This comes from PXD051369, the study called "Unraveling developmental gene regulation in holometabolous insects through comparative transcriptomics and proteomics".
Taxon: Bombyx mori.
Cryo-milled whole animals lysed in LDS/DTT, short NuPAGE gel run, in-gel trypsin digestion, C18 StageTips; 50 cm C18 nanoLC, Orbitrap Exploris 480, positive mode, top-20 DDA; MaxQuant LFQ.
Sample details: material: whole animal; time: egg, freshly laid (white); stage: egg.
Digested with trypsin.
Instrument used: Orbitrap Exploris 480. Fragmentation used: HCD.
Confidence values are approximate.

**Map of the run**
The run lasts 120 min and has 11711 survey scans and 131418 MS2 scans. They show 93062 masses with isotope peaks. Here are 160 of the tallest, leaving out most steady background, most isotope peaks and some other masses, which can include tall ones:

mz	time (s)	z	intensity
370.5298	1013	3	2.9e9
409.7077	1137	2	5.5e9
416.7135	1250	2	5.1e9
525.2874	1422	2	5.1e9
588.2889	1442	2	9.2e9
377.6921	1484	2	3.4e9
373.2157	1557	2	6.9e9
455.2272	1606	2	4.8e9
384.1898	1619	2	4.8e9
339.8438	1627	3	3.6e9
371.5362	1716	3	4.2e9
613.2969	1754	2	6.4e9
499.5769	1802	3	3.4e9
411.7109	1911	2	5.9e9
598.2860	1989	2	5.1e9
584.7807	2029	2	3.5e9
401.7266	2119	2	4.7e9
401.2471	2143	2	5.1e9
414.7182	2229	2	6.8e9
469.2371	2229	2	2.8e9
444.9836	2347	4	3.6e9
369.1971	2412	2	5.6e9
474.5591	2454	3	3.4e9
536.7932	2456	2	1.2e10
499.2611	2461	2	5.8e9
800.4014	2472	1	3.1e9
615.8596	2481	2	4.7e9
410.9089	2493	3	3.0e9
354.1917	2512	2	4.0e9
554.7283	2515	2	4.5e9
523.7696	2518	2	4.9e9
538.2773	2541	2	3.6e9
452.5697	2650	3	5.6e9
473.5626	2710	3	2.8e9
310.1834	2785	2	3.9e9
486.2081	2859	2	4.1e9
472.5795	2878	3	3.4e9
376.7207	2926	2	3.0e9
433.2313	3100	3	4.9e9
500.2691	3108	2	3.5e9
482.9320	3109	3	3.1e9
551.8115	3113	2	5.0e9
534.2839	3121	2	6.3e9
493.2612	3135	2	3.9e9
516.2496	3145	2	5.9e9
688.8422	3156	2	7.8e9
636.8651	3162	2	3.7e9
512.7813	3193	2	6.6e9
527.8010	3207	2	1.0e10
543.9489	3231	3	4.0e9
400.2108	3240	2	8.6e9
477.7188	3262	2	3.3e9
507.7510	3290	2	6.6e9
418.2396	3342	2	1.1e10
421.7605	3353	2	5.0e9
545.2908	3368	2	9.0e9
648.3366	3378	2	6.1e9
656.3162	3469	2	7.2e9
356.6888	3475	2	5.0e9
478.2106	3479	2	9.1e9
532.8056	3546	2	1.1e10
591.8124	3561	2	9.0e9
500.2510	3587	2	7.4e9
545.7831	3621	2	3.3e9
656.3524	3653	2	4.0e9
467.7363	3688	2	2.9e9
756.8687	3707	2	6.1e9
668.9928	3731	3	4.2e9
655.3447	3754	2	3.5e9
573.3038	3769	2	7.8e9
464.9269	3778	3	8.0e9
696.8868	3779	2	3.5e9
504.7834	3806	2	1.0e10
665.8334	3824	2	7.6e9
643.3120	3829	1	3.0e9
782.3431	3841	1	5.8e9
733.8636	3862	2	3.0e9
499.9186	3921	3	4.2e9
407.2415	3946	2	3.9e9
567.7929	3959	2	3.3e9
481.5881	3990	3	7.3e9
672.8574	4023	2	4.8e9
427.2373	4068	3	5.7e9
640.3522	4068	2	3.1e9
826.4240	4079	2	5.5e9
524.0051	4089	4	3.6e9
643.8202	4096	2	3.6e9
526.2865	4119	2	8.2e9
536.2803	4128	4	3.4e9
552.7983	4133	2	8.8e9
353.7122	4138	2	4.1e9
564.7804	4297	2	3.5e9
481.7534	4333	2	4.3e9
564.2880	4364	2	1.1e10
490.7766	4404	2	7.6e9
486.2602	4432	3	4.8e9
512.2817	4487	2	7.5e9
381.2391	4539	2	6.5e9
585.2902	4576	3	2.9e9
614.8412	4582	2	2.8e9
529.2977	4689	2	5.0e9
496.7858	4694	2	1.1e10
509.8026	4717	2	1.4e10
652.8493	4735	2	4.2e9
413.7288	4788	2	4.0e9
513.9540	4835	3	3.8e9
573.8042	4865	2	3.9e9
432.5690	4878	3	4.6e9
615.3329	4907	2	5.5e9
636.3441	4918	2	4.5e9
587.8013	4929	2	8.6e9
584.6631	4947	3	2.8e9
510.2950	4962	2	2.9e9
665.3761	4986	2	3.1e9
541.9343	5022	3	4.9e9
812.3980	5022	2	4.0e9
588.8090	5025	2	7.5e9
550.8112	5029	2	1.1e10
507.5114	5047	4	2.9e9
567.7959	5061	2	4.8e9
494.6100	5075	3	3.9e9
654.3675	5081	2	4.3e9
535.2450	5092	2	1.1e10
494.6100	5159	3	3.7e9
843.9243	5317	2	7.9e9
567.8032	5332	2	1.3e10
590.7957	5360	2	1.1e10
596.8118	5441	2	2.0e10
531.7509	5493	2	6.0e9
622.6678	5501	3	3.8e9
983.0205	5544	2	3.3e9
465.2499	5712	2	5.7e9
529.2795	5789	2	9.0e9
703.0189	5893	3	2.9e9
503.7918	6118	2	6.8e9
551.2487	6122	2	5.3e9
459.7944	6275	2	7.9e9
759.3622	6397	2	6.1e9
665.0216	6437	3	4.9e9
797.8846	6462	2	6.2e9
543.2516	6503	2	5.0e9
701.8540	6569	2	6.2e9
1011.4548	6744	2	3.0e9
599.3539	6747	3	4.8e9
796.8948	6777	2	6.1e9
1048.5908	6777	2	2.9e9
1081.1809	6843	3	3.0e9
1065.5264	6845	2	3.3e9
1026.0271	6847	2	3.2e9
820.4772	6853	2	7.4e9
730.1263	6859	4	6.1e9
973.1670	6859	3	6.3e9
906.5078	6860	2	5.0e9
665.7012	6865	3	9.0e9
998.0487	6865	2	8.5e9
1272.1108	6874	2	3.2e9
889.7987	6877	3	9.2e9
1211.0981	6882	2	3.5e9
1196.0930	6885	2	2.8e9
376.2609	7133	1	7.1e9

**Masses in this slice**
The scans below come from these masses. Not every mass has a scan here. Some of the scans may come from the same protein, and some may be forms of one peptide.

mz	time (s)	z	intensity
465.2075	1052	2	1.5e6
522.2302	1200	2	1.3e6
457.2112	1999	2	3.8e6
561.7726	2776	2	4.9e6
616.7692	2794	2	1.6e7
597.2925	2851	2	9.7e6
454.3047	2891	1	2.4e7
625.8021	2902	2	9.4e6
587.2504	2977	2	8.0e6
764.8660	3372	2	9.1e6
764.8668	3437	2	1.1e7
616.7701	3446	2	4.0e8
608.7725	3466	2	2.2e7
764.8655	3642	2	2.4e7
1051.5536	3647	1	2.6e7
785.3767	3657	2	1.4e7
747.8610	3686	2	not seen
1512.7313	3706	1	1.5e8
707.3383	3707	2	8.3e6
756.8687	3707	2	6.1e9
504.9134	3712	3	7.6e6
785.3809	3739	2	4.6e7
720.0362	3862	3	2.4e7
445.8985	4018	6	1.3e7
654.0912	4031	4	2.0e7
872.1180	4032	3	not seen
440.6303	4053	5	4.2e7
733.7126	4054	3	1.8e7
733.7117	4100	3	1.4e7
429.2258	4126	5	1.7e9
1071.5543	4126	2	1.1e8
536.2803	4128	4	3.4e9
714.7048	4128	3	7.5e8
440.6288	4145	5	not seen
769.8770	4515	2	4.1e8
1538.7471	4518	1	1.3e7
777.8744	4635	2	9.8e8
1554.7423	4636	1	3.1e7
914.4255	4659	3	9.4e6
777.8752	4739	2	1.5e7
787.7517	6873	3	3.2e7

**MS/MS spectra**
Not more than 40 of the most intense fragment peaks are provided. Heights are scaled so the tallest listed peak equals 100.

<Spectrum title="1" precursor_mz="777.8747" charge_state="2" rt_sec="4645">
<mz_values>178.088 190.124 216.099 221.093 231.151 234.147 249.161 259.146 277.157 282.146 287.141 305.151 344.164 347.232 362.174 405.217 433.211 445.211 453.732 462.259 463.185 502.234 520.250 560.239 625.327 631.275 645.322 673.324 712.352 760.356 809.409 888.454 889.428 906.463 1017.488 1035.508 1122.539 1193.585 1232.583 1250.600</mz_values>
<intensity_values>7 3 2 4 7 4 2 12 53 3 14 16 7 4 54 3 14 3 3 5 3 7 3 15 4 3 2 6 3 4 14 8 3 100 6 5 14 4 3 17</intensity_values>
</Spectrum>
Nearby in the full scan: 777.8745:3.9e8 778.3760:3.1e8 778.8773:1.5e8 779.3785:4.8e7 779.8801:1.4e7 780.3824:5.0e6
Fragment assignments: 234.147 [y2], 347.232 [y3], 462.259 [y4], 625.327 [y5], 712.352 [y6], 809.409 [y7], 906.463 [y8], 453.732 [y8++], 1035.508 [y9], 1122.539 [y10], 1193.585 [y11], 1250.600 [y12], 305.151 [b2], 362.174 [b3], 433.211 [b4], 888.454 [y8-H2O], 889.428 [y8-NH3], 1017.488 [y9-H2O], 1232.583 [y12-H2O], 287.141 [b2-H2O], 344.164 [b3-H2O], 502.234 [b5-H2O], 631.275 [b6-H2O], 277.157 [a2], 405.217 [a4], 216.099 [internal-GAS], 221.093 [internal-YG], 282.146 [internal-PPS], 445.211 [internal-PPSY], 463.185 [internal-PSYD], 560.239 [internal-PPSYD], 673.324 [internal-PPSYDL]
Peptide candidates:
1. [+42.0106]-VYGASEPPSYDLSK 0.85
2. another sequence or form 0.15

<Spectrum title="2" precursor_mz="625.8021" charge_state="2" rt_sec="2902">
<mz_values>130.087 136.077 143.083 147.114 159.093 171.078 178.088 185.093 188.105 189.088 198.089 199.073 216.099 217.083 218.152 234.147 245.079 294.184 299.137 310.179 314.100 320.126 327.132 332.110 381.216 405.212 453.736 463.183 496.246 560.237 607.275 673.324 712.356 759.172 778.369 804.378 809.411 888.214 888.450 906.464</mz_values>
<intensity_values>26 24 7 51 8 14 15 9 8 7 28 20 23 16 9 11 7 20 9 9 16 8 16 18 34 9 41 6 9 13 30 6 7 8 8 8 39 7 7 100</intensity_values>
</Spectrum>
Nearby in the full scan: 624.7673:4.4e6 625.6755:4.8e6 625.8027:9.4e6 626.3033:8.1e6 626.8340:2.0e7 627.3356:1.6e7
Relative to scan 1, the neutral mass is about 304.15 Da lighter. Shared peaks include that scan's y2, y6, y7, y8 and y8++.
Fragment assignments: 147.114 [y1], 234.147 [y2], 712.356 [y6], 809.411 [y7], 405.212 [y7++], 906.464 [y8], 453.736 [y8++], 216.099 [b3], 130.087 [y1-NH3], 888.450 [y8-H2O], 198.089 [b3-H2O], 327.132 [b4-H2O], 188.105 [a3], 185.093 [internal-PS], 189.088 [internal-SE-CO], 199.073 [internal-SE-H2O], 217.083 [internal-SE], 463.183 [internal-PSYD], 560.237 [internal-PPSYD], 673.324 [internal-PPSYDL], 136.077 [immonium Y]
Peptide candidates:
1. GASEPPSYDLSK 0.99

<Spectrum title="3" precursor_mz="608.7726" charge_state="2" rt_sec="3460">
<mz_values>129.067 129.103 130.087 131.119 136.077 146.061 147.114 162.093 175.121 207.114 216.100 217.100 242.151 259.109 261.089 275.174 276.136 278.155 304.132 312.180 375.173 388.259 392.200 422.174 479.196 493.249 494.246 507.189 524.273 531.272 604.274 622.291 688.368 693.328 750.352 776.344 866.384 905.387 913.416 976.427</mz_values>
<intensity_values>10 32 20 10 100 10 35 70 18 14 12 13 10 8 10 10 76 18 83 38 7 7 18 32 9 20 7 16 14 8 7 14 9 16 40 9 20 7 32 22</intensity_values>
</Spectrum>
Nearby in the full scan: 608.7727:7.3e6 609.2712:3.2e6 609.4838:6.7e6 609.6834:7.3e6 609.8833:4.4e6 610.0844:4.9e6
Fragment assignments: 147.114 [y1], 278.155 [y2], 392.200 [y3], 493.249 [y4], 622.291 [y5], 693.328 [y6], 750.352 [y7], 913.416 [y8], 304.132 [b2], 129.103 [y1-H2O], 130.087 [y1-NH3], 375.173 [y3-NH3], 507.189 [b4-NH3], 162.093 [a1], 276.136 [a2], 129.067 [internal-GA], 216.100 [internal-TN], 136.077 [immonium Y]
Peptide candidates:
1. [+26.0157]-YNYGAETNMK 0.90

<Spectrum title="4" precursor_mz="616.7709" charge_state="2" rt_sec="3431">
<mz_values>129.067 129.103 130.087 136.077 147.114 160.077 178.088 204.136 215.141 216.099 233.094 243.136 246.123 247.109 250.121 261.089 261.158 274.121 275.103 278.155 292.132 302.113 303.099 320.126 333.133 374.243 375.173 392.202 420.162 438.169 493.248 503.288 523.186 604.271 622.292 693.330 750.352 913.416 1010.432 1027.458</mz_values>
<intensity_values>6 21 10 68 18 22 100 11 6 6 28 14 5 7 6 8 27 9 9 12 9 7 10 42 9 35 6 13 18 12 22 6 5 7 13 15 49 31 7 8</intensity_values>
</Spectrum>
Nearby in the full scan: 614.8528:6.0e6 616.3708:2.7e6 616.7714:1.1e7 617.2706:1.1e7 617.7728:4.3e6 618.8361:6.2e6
Relative to scan 3, the neutral mass is about 16.00 Da heavier. Recurring here: scan 3's y1, y2, y3, y4, y5, y6, y7 and y8. Moved by the same mass: scan 3's b2 to 320.126.
Fragment assignments: 147.114 [y1], 278.155 [y2], 392.202 [y3], 493.248 [y4], 622.292 [y5], 693.330 [y6], 750.352 [y7], 913.416 [y8], 1027.458 [y9], 320.126 [b2], 129.103 [y1-H2O], 130.087 [y1-NH3], 375.173 [y3-NH3], 1010.432 [y9-NH3], 302.113 [b2-H2O], 303.099 [b2-NH3], 523.186 [b4-NH3], 178.088 [a1], 292.132 [a2], 129.067 [internal-GA], 216.099 [internal-TN], 136.077 [immonium Y]
Peptide candidates:
1. [+42.0106]-YNYGAETNMK 0.80
2. another sequence or form 0.20

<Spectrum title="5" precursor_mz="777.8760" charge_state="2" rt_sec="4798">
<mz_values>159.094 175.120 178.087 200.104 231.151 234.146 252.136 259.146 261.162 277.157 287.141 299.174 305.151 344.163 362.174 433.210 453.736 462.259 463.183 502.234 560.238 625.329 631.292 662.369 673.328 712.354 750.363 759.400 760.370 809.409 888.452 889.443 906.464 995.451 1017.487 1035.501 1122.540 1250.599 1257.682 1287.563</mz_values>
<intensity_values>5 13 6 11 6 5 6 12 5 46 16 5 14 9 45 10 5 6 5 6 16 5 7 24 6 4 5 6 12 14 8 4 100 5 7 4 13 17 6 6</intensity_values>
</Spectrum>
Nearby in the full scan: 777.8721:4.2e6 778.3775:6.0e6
Same precursor as scan 1, but 3 min later. Recurring here: that scan's y5, y6, y7, y8, y8++, y9, y10 and y12.
Fragment assignments: 234.146 [y2], 462.259 [y4], 625.329 [y5], 712.354 [y6], 809.409 [y7], 906.464 [y8], 453.736 [y8++], 1035.501 [y9], 1122.540 [y10], 1250.599 [y12], 305.151 [b2], 362.174 [b3], 433.210 [b4], 888.452 [y8-H2O], 889.443 [y8-NH3], 1017.487 [y9-H2O], 287.141 [b2-H2O], 344.163 [b3-H2O], 502.234 [b5-H2O], 277.157 [a2], 463.183 [internal-PSYD], 560.238 [internal-PPSYD], 673.328 [internal-PPSYDL]
Peptide candidates:
1. [+42.0106]-VYGASEPPSYDLSK 0.85
2. another sequence or form 0.15

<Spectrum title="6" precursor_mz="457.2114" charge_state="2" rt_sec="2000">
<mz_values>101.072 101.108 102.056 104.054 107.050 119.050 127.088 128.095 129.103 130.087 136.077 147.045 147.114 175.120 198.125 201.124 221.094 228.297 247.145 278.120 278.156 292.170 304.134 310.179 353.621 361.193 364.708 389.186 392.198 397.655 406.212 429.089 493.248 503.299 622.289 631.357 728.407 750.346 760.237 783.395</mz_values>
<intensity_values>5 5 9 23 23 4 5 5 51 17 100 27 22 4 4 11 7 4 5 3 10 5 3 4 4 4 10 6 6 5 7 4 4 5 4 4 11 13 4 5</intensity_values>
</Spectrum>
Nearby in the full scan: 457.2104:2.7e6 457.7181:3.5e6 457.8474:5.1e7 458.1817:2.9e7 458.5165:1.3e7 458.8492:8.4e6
Relative to scan 3, this peptide measures about 303.12 Da lighter. Shared peaks include scan 3's y1, y2, y3, y4, y5 and y7.
Fragment assignments: 147.114 [y1], 278.156 [y2], 392.198 [y3], 493.248 [y4], 622.289 [y5], 750.346 [y7], 221.094 [b2], 129.103 [y1-H2O], 130.087 [y1-NH3], 101.108 [immonium K], 102.056 [immonium E], 104.054 [immonium M], 136.077 [immonium Y]
Peptide candidates:
1. YGAETNMK 0.99

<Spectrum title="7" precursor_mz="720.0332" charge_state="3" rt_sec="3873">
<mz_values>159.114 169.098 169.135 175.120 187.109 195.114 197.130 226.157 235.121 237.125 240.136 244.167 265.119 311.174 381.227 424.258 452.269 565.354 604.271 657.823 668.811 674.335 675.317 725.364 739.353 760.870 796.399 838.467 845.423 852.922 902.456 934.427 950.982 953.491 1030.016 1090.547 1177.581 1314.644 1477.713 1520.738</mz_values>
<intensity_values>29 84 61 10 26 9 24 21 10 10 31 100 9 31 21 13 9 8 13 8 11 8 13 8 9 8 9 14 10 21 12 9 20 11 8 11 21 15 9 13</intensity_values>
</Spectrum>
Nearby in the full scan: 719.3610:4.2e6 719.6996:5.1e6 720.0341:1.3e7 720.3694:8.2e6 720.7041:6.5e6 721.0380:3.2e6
Fragment assignments: none made
Peptide candidates: unidentified

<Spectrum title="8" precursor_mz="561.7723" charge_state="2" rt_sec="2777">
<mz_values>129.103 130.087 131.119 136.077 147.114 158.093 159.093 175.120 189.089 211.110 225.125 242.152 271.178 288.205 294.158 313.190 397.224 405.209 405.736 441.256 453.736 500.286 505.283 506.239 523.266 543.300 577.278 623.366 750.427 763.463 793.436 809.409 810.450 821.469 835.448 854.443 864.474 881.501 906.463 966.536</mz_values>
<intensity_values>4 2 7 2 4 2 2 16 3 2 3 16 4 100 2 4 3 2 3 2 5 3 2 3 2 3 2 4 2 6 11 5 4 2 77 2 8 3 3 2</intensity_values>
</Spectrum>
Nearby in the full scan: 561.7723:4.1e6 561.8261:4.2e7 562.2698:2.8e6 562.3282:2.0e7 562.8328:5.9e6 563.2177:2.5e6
Compared with scan 2, this peptide measures about 128.06 Da lighter. Recurring here: scan 2's y1, y7, y7++, y8 and y8++.
Fragment assignments: 147.114 [y1], 809.409 [y7], 405.209 [y7++], 906.463 [y8], 453.736 [y8++], 129.103 [y1-H2O], 130.087 [y1-NH3], 189.089 [a2], 136.077 [immonium Y]
Peptide candidates:
1. SEPPSYDLSK 0.65
2. another sequence or form 0.35

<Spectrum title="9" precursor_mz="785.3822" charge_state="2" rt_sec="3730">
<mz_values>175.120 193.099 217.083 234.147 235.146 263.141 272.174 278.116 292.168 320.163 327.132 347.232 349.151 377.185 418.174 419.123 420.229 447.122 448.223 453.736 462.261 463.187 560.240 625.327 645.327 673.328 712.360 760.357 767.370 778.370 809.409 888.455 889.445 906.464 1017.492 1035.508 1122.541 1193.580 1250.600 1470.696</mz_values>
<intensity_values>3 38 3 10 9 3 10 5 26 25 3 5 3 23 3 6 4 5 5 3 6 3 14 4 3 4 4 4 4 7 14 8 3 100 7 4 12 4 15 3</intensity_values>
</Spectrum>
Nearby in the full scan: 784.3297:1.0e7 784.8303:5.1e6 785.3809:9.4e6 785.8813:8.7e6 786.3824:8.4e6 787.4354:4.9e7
Against scan 5, the neutral mass is about 15.01 Da heavier. Shared peaks include that scan's y5, y6, y7, y8, y8++, y9, y10 and y12. Moved by the same mass: scan 5's b2 to 320.163, b3 to 377.185, b4 to 448.223.
Fragment assignments: 234.147 [y2], 347.232 [y3], 462.261 [y4], 625.327 [y5], 712.360 [y6], 809.409 [y7], 906.464 [y8], 453.736 [y8++], 1035.508 [y9], 1122.541 [y10], 1193.580 [y11], 1250.600 [y12], 320.163 [b2], 377.185 [b3], 448.223 [b4], 888.455 [y8-H2O], 889.445 [y8-NH3], 1017.492 [y9-H2O], 292.168 [a2], 420.229 [a4], 217.083 [internal-SE], 463.187 [internal-PSYD], 560.240 [internal-PPSYD], 673.328 [internal-PPSYDL]
Peptide candidates:
1. [+57.0215]-VYGASEPPSYDLSK 0.65
2. another sequence or form 0.35

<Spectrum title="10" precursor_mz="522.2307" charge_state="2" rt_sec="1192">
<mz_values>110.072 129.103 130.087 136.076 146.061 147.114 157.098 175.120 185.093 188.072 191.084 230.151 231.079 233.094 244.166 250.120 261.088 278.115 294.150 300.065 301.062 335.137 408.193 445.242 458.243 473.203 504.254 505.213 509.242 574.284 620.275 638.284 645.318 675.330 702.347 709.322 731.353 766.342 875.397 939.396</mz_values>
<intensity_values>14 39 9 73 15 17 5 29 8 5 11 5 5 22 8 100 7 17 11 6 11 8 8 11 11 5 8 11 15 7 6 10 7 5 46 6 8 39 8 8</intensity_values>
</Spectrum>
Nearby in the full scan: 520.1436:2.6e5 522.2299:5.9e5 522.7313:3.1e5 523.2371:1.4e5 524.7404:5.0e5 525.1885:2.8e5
Fragment assignments: 147.114 [y1], 294.150 [y2], 408.193 [y3], 509.242 [y4], 638.284 [y5], 709.322 [y6], 766.342 [y7], 278.115 [b2], 335.137 [b3], 129.103 [y1-H2O], 130.087 [y1-NH3], 230.151 [y2-CH4SO], 445.242 [y4-CH4SO], 574.284 [y5-CH4SO], 620.275 [y5-H2O], 702.347 [y7-CH4SO], 261.088 [b2-NH3], 250.120 [a2], 136.076 [immonium Y]
Peptide candidates:
1. NYGAETNM[+15.9949]K 0.99

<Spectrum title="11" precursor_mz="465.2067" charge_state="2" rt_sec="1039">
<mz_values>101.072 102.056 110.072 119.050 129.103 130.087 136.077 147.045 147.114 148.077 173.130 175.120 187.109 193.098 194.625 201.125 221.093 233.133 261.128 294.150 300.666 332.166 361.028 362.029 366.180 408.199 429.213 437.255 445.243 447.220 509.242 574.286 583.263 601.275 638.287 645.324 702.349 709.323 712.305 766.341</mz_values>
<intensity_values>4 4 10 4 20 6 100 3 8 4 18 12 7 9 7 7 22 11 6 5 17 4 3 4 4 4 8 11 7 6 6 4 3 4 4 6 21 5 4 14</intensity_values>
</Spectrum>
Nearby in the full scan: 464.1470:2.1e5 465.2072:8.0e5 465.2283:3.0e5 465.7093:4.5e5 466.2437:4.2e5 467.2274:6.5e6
Relative to scan 6, this peptide measures about 15.99 Da heavier. Shared peaks include that scan's b2 and y1. Shifted by that mass: scan 6's y2 to 294.150, y4 to 509.242, y5 to 638.287, y7 to 766.341.
Fragment assignments: 147.114 [y1], 294.150 [y2], 509.242 [y4], 638.287 [y5], 709.323 [y6], 766.341 [y7], 221.093 [b2], 129.103 [y1-H2O], 130.087 [y1-NH3], 445.243 [y4-CH4SO], 574.286 [y5-CH4SO], 645.324 [y6-CH4SO], 702.349 [y7-CH4SO], 193.098 [a2], 102.056 [immonium E], 136.077 [immonium Y]
Peptide candidates:
1. YGAETNM[+15.9949]K 0.99

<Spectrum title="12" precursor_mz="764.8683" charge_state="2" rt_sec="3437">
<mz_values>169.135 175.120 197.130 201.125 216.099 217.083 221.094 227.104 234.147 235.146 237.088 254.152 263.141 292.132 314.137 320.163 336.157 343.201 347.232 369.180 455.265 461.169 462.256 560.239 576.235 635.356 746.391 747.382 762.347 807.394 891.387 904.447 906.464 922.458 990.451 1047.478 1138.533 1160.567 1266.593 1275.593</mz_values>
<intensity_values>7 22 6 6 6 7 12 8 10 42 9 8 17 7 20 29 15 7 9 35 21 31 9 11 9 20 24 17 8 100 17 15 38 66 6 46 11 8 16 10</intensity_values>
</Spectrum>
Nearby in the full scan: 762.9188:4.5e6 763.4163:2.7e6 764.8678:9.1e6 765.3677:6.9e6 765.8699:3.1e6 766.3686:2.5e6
Fragment assignments: 234.147 [y2], 347.232 [y3], 462.256 [y4], 922.458 [y8], 1138.533 [y10], 1266.593 [y12], 263.141 [b2], 320.163 [b3], 807.394 [y7-H2O], 904.447 [y8-H2O], 235.146 [a2], 201.125 [internal-LS], 216.099 [internal-GAS], 217.083 [internal-SE], 221.094 [internal-YG], 227.104 [internal-EP], 292.132 [internal-YGA], 314.137 [internal-SEP], 576.235 [internal-PP[+15.9949]SYD]
Peptide candidates:
1. VYGASEPP[+15.9949]SYDLSK 0.40
2. VYGASEP[+15.9949]PSYDLSK 0.35
3. another sequence or form 0.25
Same sequence; the site is what is uncertain.

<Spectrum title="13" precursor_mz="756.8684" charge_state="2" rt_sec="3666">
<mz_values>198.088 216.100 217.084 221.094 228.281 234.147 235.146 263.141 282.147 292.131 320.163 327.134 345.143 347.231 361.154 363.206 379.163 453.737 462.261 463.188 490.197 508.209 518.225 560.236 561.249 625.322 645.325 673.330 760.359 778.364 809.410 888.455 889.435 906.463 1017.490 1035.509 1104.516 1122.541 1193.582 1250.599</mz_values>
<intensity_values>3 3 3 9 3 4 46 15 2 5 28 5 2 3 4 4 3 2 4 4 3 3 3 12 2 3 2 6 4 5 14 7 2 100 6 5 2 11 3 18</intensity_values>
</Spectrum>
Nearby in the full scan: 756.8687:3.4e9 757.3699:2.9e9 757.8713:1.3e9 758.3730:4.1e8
Compared with scan 1, the neutral mass is about 42.01 Da lighter. Recurring here: that scan's y5, y7, y8, y8++, y9, y10, y11 and y12. Moved by the same mass: that scan's b2 to 263.141, b3 to 320.163.
Fragment assignments: 234.147 [y2], 347.231 [y3], 462.261 [y4], 625.322 [y5], 809.410 [y7], 906.463 [y8], 453.737 [y8++], 1035.509 [y9], 1122.541 [y10], 1193.582 [y11], 1250.599 [y12], 263.141 [b2], 320.163 [b3], 888.455 [y8-H2O], 889.435 [y8-NH3], 1017.490 [y9-H2O], 235.146 [a2], 198.088 [internal-GAS-H2O], 216.100 [internal-GAS], 217.084 [internal-SE], 221.094 [internal-YG], 282.147 [internal-PPS], 292.131 [internal-YGA], 345.143 [internal-GASE], 379.163 [internal-YGAS], 463.188 [internal-PSYD], 560.236 [internal-PPSYD]
Peptide candidates:
1. VYGASEPPSYDLSK 0.99

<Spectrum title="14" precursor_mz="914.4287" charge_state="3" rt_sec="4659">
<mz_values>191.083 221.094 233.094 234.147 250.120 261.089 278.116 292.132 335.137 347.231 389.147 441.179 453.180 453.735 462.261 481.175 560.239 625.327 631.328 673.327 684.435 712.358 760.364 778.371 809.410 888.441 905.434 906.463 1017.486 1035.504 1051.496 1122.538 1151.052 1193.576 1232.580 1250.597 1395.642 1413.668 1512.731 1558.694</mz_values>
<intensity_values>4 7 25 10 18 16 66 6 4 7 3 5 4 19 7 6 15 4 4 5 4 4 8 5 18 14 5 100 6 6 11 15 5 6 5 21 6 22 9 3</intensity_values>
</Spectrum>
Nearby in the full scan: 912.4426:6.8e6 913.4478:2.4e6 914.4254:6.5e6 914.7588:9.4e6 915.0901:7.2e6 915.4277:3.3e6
Fragment assignments: 234.147 [y2], 347.231 [y3], 462.261 [y4], 625.327 [y5], 712.358 [y6], 809.410 [y7], 906.463 [y8], 453.735 [y8++], 1035.504 [y9], 1122.538 [y10], 1193.576 [y11], 1250.597 [y12], 1413.668 [y13], 1512.731 [y14], 1151.052 [y21++], 1232.580 [y22++], 278.116 [b2], 441.179 [b3], 1395.642 [y13-H2O], 261.089 [b2-NH3], 481.175 [b4-NH3], 250.120 [a2], 221.094 [internal-YG], 292.132 [internal-YGA], 335.137 [internal-NYG], 560.239 [internal-PPSYD], 673.327 [internal-PPSYDL]
Peptide candidates:
1. YNYGAETNMK[+57.0215]VYGASEPPSYDLSK 0.30
2. another sequence or form 0.70

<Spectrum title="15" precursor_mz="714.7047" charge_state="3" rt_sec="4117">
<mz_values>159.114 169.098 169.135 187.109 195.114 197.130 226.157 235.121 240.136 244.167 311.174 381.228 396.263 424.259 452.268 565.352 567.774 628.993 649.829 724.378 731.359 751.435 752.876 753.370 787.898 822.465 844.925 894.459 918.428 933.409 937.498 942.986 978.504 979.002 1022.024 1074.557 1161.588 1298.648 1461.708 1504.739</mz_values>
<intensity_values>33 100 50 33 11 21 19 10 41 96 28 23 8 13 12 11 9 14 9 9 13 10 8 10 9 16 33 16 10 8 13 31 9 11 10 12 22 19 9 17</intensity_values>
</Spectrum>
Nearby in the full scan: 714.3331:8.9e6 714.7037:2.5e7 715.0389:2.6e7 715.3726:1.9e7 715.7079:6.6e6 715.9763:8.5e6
Fragment assignments: 244.167 [y2], 381.228 [y3], 452.268 [y4], 565.352 [y5], 751.435 [y6], 822.465 [y7], 937.498 [y8], 1074.557 [y9], 1161.588 [y10], 1298.648 [y11], 649.829 [y11++], 1461.708 [y12], 731.359 [y12++], 787.898 [y13++], 844.925 [y14++], 894.459 [y15++], 942.986 [y16++], 628.993 [y16+++], 978.504 [y17++], 1022.024 [y18++], 187.109 [b2], 226.157 [y2-H2O], 169.098 [b2-H2O], 240.136 [b3-H2O], 159.114 [a2], 169.135 [internal-PV-CO], 197.130 [internal-PV], 235.121 [internal-HP], 311.174 [internal-PVN], 424.259 [internal-PVNL], 724.378 [internal-PVNLYH], 979.002 [y17++ isotope]
Peptide candidates:
1. VSAPVNLYHSHDAWLAHPK 0.99

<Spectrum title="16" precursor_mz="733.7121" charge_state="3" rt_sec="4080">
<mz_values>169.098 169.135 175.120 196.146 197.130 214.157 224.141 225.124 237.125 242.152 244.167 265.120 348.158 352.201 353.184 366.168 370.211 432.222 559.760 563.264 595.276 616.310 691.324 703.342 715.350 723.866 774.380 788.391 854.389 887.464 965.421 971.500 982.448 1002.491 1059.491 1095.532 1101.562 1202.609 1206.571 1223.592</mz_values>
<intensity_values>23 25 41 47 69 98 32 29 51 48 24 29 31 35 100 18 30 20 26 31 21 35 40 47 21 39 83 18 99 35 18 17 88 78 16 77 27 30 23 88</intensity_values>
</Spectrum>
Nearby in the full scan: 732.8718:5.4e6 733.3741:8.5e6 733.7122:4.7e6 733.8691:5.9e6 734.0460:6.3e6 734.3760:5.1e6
Fragment assignments: 244.167 [y2], 971.500 [y16++], 169.098 [b2-H2O]
Peptide candidates:
1. VSAPVNLYH[+57.0215]SHDAWLAHPK 0.10
2. VSAPVNLYHSH[+57.0215]DAWLAHPK 0.10
3. VSAPVNLYHSHDAWLAH[+57.0215]PK 0.10
4. another sequence or form 0.70
Same sequence; the site is what is uncertain.

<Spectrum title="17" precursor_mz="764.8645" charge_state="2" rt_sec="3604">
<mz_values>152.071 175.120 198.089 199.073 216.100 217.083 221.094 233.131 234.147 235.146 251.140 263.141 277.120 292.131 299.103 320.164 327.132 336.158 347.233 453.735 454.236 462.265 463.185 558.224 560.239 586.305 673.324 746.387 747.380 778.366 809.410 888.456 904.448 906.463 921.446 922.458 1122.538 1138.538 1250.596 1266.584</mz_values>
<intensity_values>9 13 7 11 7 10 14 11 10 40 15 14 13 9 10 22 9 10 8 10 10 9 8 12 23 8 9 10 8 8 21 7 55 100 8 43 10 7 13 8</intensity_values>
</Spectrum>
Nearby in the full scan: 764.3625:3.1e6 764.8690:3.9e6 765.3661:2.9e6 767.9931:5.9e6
Fragment assignments: none made
Peptide candidates: not identified

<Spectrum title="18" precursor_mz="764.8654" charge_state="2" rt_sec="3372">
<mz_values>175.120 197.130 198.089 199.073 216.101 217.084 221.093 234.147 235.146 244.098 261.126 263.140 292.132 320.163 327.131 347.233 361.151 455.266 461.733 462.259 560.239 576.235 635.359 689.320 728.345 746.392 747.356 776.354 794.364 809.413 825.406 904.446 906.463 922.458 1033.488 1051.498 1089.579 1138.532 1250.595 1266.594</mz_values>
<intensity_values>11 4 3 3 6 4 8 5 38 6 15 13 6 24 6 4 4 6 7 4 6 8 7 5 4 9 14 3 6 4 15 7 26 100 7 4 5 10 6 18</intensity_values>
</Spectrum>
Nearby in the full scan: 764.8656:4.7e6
Against scan 13, this peptide measures about 15.99 Da heavier. The peaks in common include that scan's b2, b3, y2, y3 and y4. Shifted by that mass, divided by the ion's charge: scan 13's y7 to 825.406, y8 to 922.458, y8++ to 461.733, y9 to 1051.498, y10 to 1138.532.
Fragment assignments: 234.147 [y2], 347.233 [y3], 462.259 [y4], 825.406 [y7], 922.458 [y8], 461.733 [y8++], 1051.498 [y9], 1138.532 [y10], 1266.594 [y12], 263.140 [b2], 320.163 [b3], 904.446 [y8-H2O], 1033.488 [y9-H2O], 235.146 [a2], 198.089 [internal-GAS-H2O], 199.073 [internal-SE-H2O], 216.101 [internal-GAS], 217.084 [internal-SE], 221.093 [internal-YG], 292.132 [internal-YGA], 576.235 [internal-PP[+15.9949]SYD], 689.320 [internal-PP[+15.9949]SYDL]
Peptide candidates:
1. VYGASEPP[+15.9949]SYDLSK 0.50
2. VYGASEP[+15.9949]PSYDLSK 0.10
3. another sequence or form 0.40
Same sequence; the site is what is uncertain.

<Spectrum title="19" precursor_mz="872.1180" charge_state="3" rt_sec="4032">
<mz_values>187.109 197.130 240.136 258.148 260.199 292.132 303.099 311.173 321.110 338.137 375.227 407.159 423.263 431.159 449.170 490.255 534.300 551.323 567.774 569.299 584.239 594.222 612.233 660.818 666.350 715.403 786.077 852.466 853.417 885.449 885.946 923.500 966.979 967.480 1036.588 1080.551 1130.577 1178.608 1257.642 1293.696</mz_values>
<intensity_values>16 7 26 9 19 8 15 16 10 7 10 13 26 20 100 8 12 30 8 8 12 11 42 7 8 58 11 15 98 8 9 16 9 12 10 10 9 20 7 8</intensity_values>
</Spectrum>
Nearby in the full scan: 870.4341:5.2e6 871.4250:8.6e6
Fragment assignments: 375.227 [y3], 490.255 [y4], 715.403 [y6], 852.466 [y7], 923.500 [y8], 1036.588 [y9], 1293.696 [y11], 885.449 [y15++], 966.979 [y16++], 1080.551 [y18++], 1178.608 [y20++], 786.077 [y20+++], 1257.642 [y22++], 187.109 [b2], 258.148 [b3], 240.136 [b3-H2O], 311.173 [internal-PVN], 569.299 [internal-PKDVE], 885.946 [y15++ isotope], 967.480 [y16++ isotope]
Peptide candidates:
1. VSAPVNLYHSHDAWLAHPKDVEK as its M+1 isotope 0.99

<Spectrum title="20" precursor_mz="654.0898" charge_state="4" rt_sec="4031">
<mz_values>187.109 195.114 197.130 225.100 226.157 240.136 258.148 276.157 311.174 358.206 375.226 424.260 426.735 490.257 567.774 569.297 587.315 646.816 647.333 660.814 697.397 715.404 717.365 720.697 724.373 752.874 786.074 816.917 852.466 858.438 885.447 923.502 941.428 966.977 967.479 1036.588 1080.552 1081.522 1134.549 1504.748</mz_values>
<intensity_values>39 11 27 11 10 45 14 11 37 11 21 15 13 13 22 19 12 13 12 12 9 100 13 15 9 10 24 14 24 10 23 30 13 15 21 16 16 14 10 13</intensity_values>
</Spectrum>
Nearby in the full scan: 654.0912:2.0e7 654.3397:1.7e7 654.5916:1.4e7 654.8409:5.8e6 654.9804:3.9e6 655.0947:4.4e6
Compared with scan 15, the neutral mass is about 471.24 Da heavier. Recurring here: that scan's b2. Shifted by that mass, divided by the ion's charge: that scan's y2 to 715.404 (y6 here), y3 to 852.466 (y7 here), y4 to 923.502 (y8 here), y5 to 1036.588 (y9 here), y11++ to 885.447 (y15++ here).
Fragment assignments: 276.157 [y2], 375.226 [y3], 490.257 [y4], 715.404 [y6], 358.206 [y6++], 852.466 [y7], 426.735 [y7++], 923.502 [y8], 1036.588 [y9], 816.917 [y14++], 885.447 [y15++], 966.977 [y16++], 1080.552 [y18++], 720.697 [y18+++], 786.074 [y20+++], 187.109 [b2], 258.148 [b3], 697.397 [y6-H2O], 240.136 [b3-H2O], 197.130 [internal-PV], 225.100 [internal-HS], 226.157 [internal-PK], 311.174 [internal-PVN], 424.260 [internal-PVNL], 569.297 [internal-PKDVE], 967.479 [y16++ isotope]
Peptide candidates:
1. VSAPVNLYHSHDAWLAHPKDVEK 0.99

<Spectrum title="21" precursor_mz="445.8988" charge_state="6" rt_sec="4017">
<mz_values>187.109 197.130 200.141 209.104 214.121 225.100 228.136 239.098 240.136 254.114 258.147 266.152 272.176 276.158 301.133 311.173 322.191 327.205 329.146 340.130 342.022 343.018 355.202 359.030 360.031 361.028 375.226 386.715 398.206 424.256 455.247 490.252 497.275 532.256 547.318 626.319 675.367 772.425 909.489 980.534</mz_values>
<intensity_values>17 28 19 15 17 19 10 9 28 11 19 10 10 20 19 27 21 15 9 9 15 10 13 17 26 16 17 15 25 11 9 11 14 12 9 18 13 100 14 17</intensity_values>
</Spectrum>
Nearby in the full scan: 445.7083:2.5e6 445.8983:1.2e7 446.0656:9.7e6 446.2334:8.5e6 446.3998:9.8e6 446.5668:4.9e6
Fragment assignments: 276.158 [y2], 375.226 [y3], 490.252 [y4], 675.367 [y5], 772.425 [y6], 386.715 [y6++], 909.489 [y7], 455.247 [y7++], 980.534 [y8], 547.318 [y9++], 187.109 [b2], 258.147 [b3], 355.202 [b4], 240.136 [b3-H2O], 327.205 [a4], 197.130 [internal-PV], 200.141 [internal-NL-CO], 209.104 [internal-AH], 214.121 [internal-VN], 225.100 [internal-HS], 228.136 [internal-NL], 301.133 [internal-YH], 311.173 [internal-PVN], 322.191 [internal-LAH], 340.130 [internal-SHD], 398.206 [internal-PK[+57.0215]D], 424.256 [internal-PVNL], 497.275 [internal-PK[+57.0215]DV], 626.319 [internal-PK[+57.0215]DVE]
Peptide candidates:
1. VSAPVNLYHSHDAWLAHPK[+57.0215]DVEK 0.40
2. another sequence or form 0.60

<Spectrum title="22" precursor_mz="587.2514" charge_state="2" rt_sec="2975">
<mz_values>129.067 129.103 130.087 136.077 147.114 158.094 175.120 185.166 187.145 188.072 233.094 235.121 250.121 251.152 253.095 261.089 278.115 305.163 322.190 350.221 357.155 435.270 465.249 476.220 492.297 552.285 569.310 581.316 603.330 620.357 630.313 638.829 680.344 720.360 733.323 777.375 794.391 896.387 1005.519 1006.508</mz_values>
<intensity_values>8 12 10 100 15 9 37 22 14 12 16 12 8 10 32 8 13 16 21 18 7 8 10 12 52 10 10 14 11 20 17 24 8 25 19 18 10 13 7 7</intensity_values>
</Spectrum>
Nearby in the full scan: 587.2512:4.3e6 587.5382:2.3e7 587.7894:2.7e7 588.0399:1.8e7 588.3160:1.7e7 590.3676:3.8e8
Fragment assignments: 147.114 [y1], 476.220 [y4], 733.323 [y7], 896.387 [y8], 278.115 [b2], 129.103 [y1-H2O], 130.087 [y1-NH3], 261.089 [b2-NH3], 250.121 [a2], 136.077 [immonium Y]
Peptide candidates:
1. YNYGAETN[-17.0265]MK 0.40
2. another sequence or form 0.60

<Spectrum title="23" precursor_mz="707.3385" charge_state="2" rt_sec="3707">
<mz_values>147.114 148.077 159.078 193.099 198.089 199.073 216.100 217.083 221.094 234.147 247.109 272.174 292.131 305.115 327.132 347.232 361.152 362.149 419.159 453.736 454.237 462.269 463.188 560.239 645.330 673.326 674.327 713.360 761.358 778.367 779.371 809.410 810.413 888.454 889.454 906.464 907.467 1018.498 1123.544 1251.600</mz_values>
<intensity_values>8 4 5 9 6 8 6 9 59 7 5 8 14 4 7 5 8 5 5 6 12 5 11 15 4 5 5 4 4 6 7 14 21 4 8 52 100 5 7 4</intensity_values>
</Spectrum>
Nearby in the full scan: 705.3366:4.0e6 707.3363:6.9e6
Against scan 13, this peptide measures about 99.06 Da lighter. The two peak together, so the shorter may have broken off the longer in the ion source. The peaks in common include scan 13's y2, y3, y7, y8 and y8++.
Fragment assignments: 147.114 [y1], 234.147 [y2], 347.232 [y3], 809.410 [y7], 906.464 [y8], 453.736 [y8++], 221.094 [b2], 292.131 [b3], 888.454 [y8-H2O], 361.152 [b4-H2O], 193.099 [a2], 198.089 [internal-GAS-H2O], 216.100 [internal-GAS], 463.188 [internal-PSYD], 560.239 [internal-PPSYD], 673.326 [internal-PPSYDL]
Peptide candidates:
1. YGASEPPSYDLSK 0.90

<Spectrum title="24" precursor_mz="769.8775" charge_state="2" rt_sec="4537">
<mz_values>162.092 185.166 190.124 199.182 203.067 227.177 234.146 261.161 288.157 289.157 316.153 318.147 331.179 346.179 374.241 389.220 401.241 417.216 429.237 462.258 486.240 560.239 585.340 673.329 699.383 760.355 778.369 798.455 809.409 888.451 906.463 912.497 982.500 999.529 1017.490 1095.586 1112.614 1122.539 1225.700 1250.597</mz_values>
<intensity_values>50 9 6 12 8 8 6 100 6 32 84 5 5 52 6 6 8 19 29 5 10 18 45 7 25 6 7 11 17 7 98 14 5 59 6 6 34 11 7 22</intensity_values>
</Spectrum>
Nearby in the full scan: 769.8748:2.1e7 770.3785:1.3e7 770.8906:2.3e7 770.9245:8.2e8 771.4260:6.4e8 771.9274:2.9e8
Against scan 13, the neutral mass is about 26.02 Da heavier. The peaks in common include scan 13's y2, y4, y7, y8, y10 and y12. Moved by the same mass: that scan's b2 to 289.157, b3 to 346.179.
Fragment assignments: 234.146 [y2], 462.258 [y4], 809.409 [y7], 906.463 [y8], 1122.539 [y10], 1250.597 [y12], 289.157 [b2], 346.179 [b3], 417.216 [b4], 888.451 [y8-H2O], 1017.490 [y9-H2O], 486.240 [b5-H2O], 261.161 [a2], 389.220 [a4], 316.153 [internal-DLS], 560.239 [internal-PPSYD]
Peptide candidates:
1. [+26.0157]-VYGASEPPSYDLSK 0.90

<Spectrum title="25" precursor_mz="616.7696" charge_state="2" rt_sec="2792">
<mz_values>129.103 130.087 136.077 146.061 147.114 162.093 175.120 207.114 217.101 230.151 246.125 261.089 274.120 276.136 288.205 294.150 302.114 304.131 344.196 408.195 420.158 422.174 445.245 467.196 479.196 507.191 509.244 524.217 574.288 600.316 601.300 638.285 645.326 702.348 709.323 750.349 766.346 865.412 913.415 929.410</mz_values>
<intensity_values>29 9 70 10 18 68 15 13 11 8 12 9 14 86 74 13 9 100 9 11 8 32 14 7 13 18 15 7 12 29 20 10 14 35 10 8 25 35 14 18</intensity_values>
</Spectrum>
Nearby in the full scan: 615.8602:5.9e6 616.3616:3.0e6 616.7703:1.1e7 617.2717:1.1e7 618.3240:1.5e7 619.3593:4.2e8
Relative to scan 3, this peptide measures about 15.99 Da heavier. Shared peaks include scan 3's b2 and y1. Moved by the same mass: that scan's y2 to 294.150, y3 to 408.195, y4 to 509.244, y5 to 638.285, y6 to 709.323.
Fragment assignments: 147.114 [y1], 294.150 [y2], 408.195 [y3], 509.244 [y4], 638.285 [y5], 709.323 [y6], 766.346 [y7], 929.410 [y8], 304.131 [b2], 467.196 [b3], 524.217 [b4], 129.103 [y1-H2O], 130.087 [y1-NH3], 230.151 [y2-CH4SO], 344.196 [y3-CH4SO], 445.245 [y4-CH4SO], 574.288 [y5-CH4SO], 645.326 [y6-CH4SO], 702.348 [y7-CH4SO], 865.412 [y8-CH4SO], 507.191 [b4-NH3], 162.093 [a1], 276.136 [a2], 136.077 [immonium Y]
Peptide candidates:
1. [+26.0157]-YNYGAETNM[+15.9949]K 0.85
2. another sequence or form 0.15

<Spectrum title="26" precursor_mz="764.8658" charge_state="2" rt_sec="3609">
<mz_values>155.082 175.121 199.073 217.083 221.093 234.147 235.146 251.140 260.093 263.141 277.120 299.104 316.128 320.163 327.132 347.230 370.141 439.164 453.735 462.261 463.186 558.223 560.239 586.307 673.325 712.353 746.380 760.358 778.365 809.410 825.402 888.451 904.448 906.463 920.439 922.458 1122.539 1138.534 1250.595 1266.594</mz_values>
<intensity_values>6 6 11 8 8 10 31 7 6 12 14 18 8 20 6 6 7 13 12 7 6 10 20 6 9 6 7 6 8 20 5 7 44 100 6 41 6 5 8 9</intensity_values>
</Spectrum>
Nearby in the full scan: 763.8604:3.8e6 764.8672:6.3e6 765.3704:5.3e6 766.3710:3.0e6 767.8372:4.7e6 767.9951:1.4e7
Fragment assignments: none made
Peptide candidates: no confident match

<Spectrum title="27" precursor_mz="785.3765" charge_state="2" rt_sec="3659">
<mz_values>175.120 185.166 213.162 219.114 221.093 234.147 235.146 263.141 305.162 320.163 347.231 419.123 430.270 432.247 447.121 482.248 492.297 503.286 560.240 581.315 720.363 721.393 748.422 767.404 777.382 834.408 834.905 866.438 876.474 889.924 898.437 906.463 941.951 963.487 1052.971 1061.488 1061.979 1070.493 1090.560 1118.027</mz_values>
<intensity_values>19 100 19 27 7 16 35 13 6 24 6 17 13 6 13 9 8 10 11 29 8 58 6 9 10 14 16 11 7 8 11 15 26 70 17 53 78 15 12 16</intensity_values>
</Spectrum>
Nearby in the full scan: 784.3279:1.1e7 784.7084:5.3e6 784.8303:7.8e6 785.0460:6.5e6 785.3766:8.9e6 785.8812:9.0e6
Fragment assignments: 234.147 [y2], 347.231 [y3], 866.438 [y7], 963.487 [y8], 482.248 [y8++], 263.141 [b2], 320.163 [b3], 235.146 [a2]
Peptide candidates:
1. VYGASEPPSYD[+57.0215]LSK 0.35
2. another sequence or form 0.65

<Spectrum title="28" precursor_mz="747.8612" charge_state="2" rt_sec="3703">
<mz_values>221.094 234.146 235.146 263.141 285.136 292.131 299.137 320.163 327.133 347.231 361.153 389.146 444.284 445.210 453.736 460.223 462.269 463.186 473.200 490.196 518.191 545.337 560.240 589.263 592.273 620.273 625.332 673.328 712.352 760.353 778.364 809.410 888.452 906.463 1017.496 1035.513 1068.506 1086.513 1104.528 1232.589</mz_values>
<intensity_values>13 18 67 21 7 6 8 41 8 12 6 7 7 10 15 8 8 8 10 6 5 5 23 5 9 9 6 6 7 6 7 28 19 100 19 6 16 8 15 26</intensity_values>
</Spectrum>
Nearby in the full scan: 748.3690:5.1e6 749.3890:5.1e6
Relative to scan 13, this peptide measures about 18.01 Da lighter. Recurring here: that scan's b2, b3, y2, y3, y7, y8, y8++ and y9. Shifted by that mass: scan 13's y10 to 1104.528, y12 to 1232.589.
Fragment assignments: 234.146 [y2], 347.231 [y3], 712.352 [y6], 809.410 [y7], 906.463 [y8], 453.736 [y8++], 1035.513 [y9], 1104.528 [y10], 1232.589 [y12], 263.141 [b2], 320.163 [b3], 460.223 [b5], 589.263 [b6], 888.452 [y8-H2O], 1017.496 [y9-H2O], 1086.513 [y10-H2O], 235.146 [a2], 221.094 [internal-YG], 292.131 [internal-YGA], 327.133 [internal-GAS[-18.0106]E], 361.153 [internal-YGAS[-18.0106]], 445.210 [internal-PPSY], 463.186 [internal-PSYD], 560.240 [internal-PPSYD], 673.328 [internal-PPSYDL]
Peptide candidates:
1. VYGAS[-18.0106]EPPSYDLSK 0.65
2. VYGASE[-18.0106]PPSYDLSK 0.25
Same sequence; the site is what is uncertain.

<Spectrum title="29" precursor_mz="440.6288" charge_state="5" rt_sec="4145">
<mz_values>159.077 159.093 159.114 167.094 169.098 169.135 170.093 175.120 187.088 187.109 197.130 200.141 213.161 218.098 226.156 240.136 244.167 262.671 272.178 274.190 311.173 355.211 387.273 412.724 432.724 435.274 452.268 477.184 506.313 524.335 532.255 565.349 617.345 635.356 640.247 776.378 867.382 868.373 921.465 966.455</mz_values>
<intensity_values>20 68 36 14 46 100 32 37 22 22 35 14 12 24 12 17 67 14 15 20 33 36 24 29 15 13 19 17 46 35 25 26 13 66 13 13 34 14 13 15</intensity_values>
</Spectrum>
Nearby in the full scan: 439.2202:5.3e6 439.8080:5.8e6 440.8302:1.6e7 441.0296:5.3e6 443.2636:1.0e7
Fragment assignments: 244.167 [y2], 452.268 [y4], 565.349 [y5], 187.109 [b2], 226.156 [y2-H2O], 169.098 [b2-H2O], 240.136 [b3-H2O], 159.114 [a2], 311.173 [internal-PVN], 159.093 [immonium W]
Peptide candidates:
1. VSAPVNLYH[+57.0215]SHDAWLAHPK 0.15
2. VSAPVNLYHSH[+57.0215]DAWLAHPK 0.15
3. another sequence or form 0.70
Same sequence; the site is what is uncertain.

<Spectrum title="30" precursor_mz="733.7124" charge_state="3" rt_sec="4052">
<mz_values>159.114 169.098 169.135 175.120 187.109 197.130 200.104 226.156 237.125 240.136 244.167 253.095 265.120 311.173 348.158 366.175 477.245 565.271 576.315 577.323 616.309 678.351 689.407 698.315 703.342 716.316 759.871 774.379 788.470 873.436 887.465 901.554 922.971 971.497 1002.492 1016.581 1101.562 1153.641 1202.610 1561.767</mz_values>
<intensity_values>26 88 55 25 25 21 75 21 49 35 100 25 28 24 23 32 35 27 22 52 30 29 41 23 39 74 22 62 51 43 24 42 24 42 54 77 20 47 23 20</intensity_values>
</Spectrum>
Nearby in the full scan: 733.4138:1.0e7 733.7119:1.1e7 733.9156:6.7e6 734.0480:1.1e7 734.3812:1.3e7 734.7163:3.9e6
Fragment assignments: 244.167 [y2], 759.871 [y12++], 873.436 [y14++], 922.971 [y15++], 971.497 [y16++], 187.109 [b2], 226.156 [y2-H2O], 169.098 [b2-H2O], 240.136 [b3-H2O], 159.114 [a2], 311.173 [internal-PVN]
Peptide candidates:
1. VSAPVNLYHSH[+57.0215]DAWLAHPK 0.10
2. VSAPVNLYH[+57.0215]SHDAWLAHPK 0.10
3. VSAPVNLYHSHDAWLAH[+57.0215]PK 0.10
4. another sequence or form 0.70
Same sequence; the site is what is uncertain.

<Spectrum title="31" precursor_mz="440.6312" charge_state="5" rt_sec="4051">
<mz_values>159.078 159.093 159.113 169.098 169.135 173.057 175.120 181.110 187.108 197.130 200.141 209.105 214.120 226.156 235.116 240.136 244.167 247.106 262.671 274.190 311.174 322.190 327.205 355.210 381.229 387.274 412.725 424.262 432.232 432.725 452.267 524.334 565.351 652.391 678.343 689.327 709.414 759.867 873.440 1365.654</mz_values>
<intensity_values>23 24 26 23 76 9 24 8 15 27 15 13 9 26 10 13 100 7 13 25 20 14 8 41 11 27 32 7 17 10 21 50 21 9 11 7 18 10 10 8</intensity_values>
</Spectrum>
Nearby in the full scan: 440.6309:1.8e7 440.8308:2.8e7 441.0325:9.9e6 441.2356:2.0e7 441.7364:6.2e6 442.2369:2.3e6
Fragment assignments: 244.167 [y2], 381.229 [y3], 452.267 [y4], 565.351 [y5], 678.343 [y11++], 759.867 [y12++], 873.440 [y14++], 187.108 [b2], 689.327 [b12++], 226.156 [y2-H2O], 169.098 [b2-H2O], 240.136 [b3-H2O], 159.113 [a2], 311.174 [internal-PVN], 322.190 [internal-LAH], 327.205 [internal-VNL], 424.262 [internal-PVNL], 159.093 [immonium W]
Peptide candidates:
1. VSAPVNLYHSH[+57.0215]DAWLAHPK 0.35
2. VSAPVNLYH[+57.0215]SHDAWLAHPK 0.35
3. VSAPVNLYHSHD[+57.0215]AWLAHPK 0.05
4. another sequence or form 0.25
Same sequence; the site is what is uncertain.

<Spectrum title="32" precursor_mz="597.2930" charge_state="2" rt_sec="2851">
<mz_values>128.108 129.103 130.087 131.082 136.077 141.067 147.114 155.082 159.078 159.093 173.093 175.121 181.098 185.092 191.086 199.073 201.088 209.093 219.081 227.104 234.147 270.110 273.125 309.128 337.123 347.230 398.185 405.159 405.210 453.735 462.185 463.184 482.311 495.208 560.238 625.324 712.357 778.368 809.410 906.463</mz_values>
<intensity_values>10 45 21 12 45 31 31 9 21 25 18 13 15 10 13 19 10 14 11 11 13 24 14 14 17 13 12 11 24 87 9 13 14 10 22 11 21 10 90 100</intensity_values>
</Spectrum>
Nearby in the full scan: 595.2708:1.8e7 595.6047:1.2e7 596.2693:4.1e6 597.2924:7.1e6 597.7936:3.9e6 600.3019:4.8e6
Against scan 2, this peptide measures about 57.02 Da lighter. Shared peaks include scan 2's y1, y2, y6, y7, y7++, y8 and y8++. Shifted by that mass: that scan's b3 to 159.078 (b2 here).
Fragment assignments: 147.114 [y1], 234.147 [y2], 347.230 [y3], 625.324 [y5], 712.357 [y6], 809.410 [y7], 405.210 [y7++], 906.463 [y8], 453.735 [y8++], 159.078 [b2], 129.103 [y1-H2O], 130.087 [y1-NH3], 141.067 [b2-H2O], 270.110 [b3-H2O], 131.082 [a2], 185.092 [internal-PS], 209.093 [internal-EP-H2O], 227.104 [internal-EP], 463.184 [internal-PSYD], 560.238 [internal-PPSYD], 136.077 [immonium Y]
Peptide candidates:
1. ASEPPSYDLSK 0.99

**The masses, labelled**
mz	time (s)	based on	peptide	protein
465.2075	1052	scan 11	YGAETNM[+15.9949]K	Egg-specific protein (Q17219)
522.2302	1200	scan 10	NYGAETNM[+15.9949]K	Egg-specific protein (Q17219)
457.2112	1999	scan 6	YGAETNMK	Egg-specific protein (Q17219)
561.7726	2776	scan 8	SEPPSYDLSK (uncertain)	Egg-specific protein (Q17219), if the peptide is right
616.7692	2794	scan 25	[+26.0157]-YNYGAETNM[+15.9949]K	Egg-specific protein (Q17219)
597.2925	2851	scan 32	ASEPPSYDLSK	Egg-specific protein (Q17219)
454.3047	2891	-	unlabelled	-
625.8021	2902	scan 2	GASEPPSYDLSK	Egg-specific protein (Q17219)
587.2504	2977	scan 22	YNYGAETN[-17.0265]MK (only a guess)	Egg-specific protein (Q17219), if the peptide is right
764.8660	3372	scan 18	VYGASEPP[+15.9949]SYDLSK (uncertain)	Egg-specific protein (Q17219), if the peptide is right
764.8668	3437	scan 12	VYGASEPP[+15.9949]SYDLSK (only a guess)	Egg-specific protein (Q17219), if the peptide is right
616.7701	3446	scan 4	[+42.0106]-YNYGAETNMK (uncertain)	Egg-specific protein (Q17219), if the peptide is right
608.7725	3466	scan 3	[+26.0157]-YNYGAETNMK	Egg-specific protein (Q17219)
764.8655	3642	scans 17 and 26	unlabelled	-
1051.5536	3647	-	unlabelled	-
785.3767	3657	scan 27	VYGASEPPSYD[+57.0215]LSK (only a guess)	Egg-specific protein (Q17219), if the peptide is right
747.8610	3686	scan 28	VYGAS[-18.0106]EPPSYDLSK (site uncertain)	Egg-specific protein (Q17219)
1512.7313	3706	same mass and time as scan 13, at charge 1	VYGASEPPSYDLSK	Egg-specific protein (Q17219)
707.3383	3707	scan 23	YGASEPPSYDLSK	Egg-specific protein (Q17219)
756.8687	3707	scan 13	VYGASEPPSYDLSK	Egg-specific protein (Q17219)
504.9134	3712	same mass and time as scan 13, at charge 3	VYGASEPPSYDLSK	Egg-specific protein (Q17219)
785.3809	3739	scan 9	[+57.0215]-VYGASEPPSYDLSK (uncertain)	Egg-specific protein (Q17219), if the peptide is right
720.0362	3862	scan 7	unlabelled	-
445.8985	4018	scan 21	VSAPVNLYHSHDAWLAHPK[+57.0215]DVEK (only a guess)	Egg-specific protein (Q17219), if the peptide is right
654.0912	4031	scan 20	VSAPVNLYHSHDAWLAHPKDVEK	Egg-specific protein (Q17219)
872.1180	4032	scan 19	VSAPVNLYHSHDAWLAHPKDVEK as its M+1 isotope	Egg-specific protein (Q17219)
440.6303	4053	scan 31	VSAPVNLYHSH[+57.0215]DAWLAHPK (only a guess)	Egg-specific protein (Q17219), if the peptide is right
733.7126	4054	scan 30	VSAPVNLYHSH[+57.0215]DAWLAHPK (only a guess)	Egg-specific protein (Q17219), if the peptide is right
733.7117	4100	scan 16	VSAPVNLYH[+57.0215]SHDAWLAHPK (only a guess)	Egg-specific protein (Q17219), if the peptide is right
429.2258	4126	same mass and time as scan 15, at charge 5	VSAPVNLYHSHDAWLAHPK	Egg-specific protein (Q17219)
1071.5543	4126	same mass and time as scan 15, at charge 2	VSAPVNLYHSHDAWLAHPK	Egg-specific protein (Q17219)
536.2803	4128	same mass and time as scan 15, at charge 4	VSAPVNLYHSHDAWLAHPK	Egg-specific protein (Q17219)
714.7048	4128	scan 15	VSAPVNLYHSHDAWLAHPK	Egg-specific protein (Q17219)
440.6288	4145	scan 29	VSAPVNLYH[+57.0215]SHDAWLAHPK (only a guess)	Egg-specific protein (Q17219), if the peptide is right
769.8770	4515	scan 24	[+26.0157]-VYGASEPPSYDLSK	Egg-specific protein (Q17219)
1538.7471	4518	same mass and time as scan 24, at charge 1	[+26.0157]-VYGASEPPSYDLSK	Egg-specific protein (Q17219)
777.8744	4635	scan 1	[+42.0106]-VYGASEPPSYDLSK	Egg-specific protein (Q17219)
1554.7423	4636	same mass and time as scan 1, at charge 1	[+42.0106]-VYGASEPPSYDLSK	Egg-specific protein (Q17219)
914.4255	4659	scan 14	YNYGAETNMK[+57.0215]VYGASEPPSYDLSK (only a guess)	Egg-specific protein (Q17219), if the peptide is right
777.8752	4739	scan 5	[+42.0106]-VYGASEPPSYDLSK	Egg-specific protein (Q17219)
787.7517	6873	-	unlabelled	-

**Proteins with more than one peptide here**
- Scans 1, 2, 3, 5, 6, 10, 11, 13, 15, 19, 20, 23, 24, 25, 28 and 32: 9 peptides of Egg-specific protein (693022, Q17219). These scans cover residues 466-512 of its 559 residues. Scans 4, 8, 9, 12, 14, 16, 18, 21, 22, 27, 29, 30 and 31 may belong here too.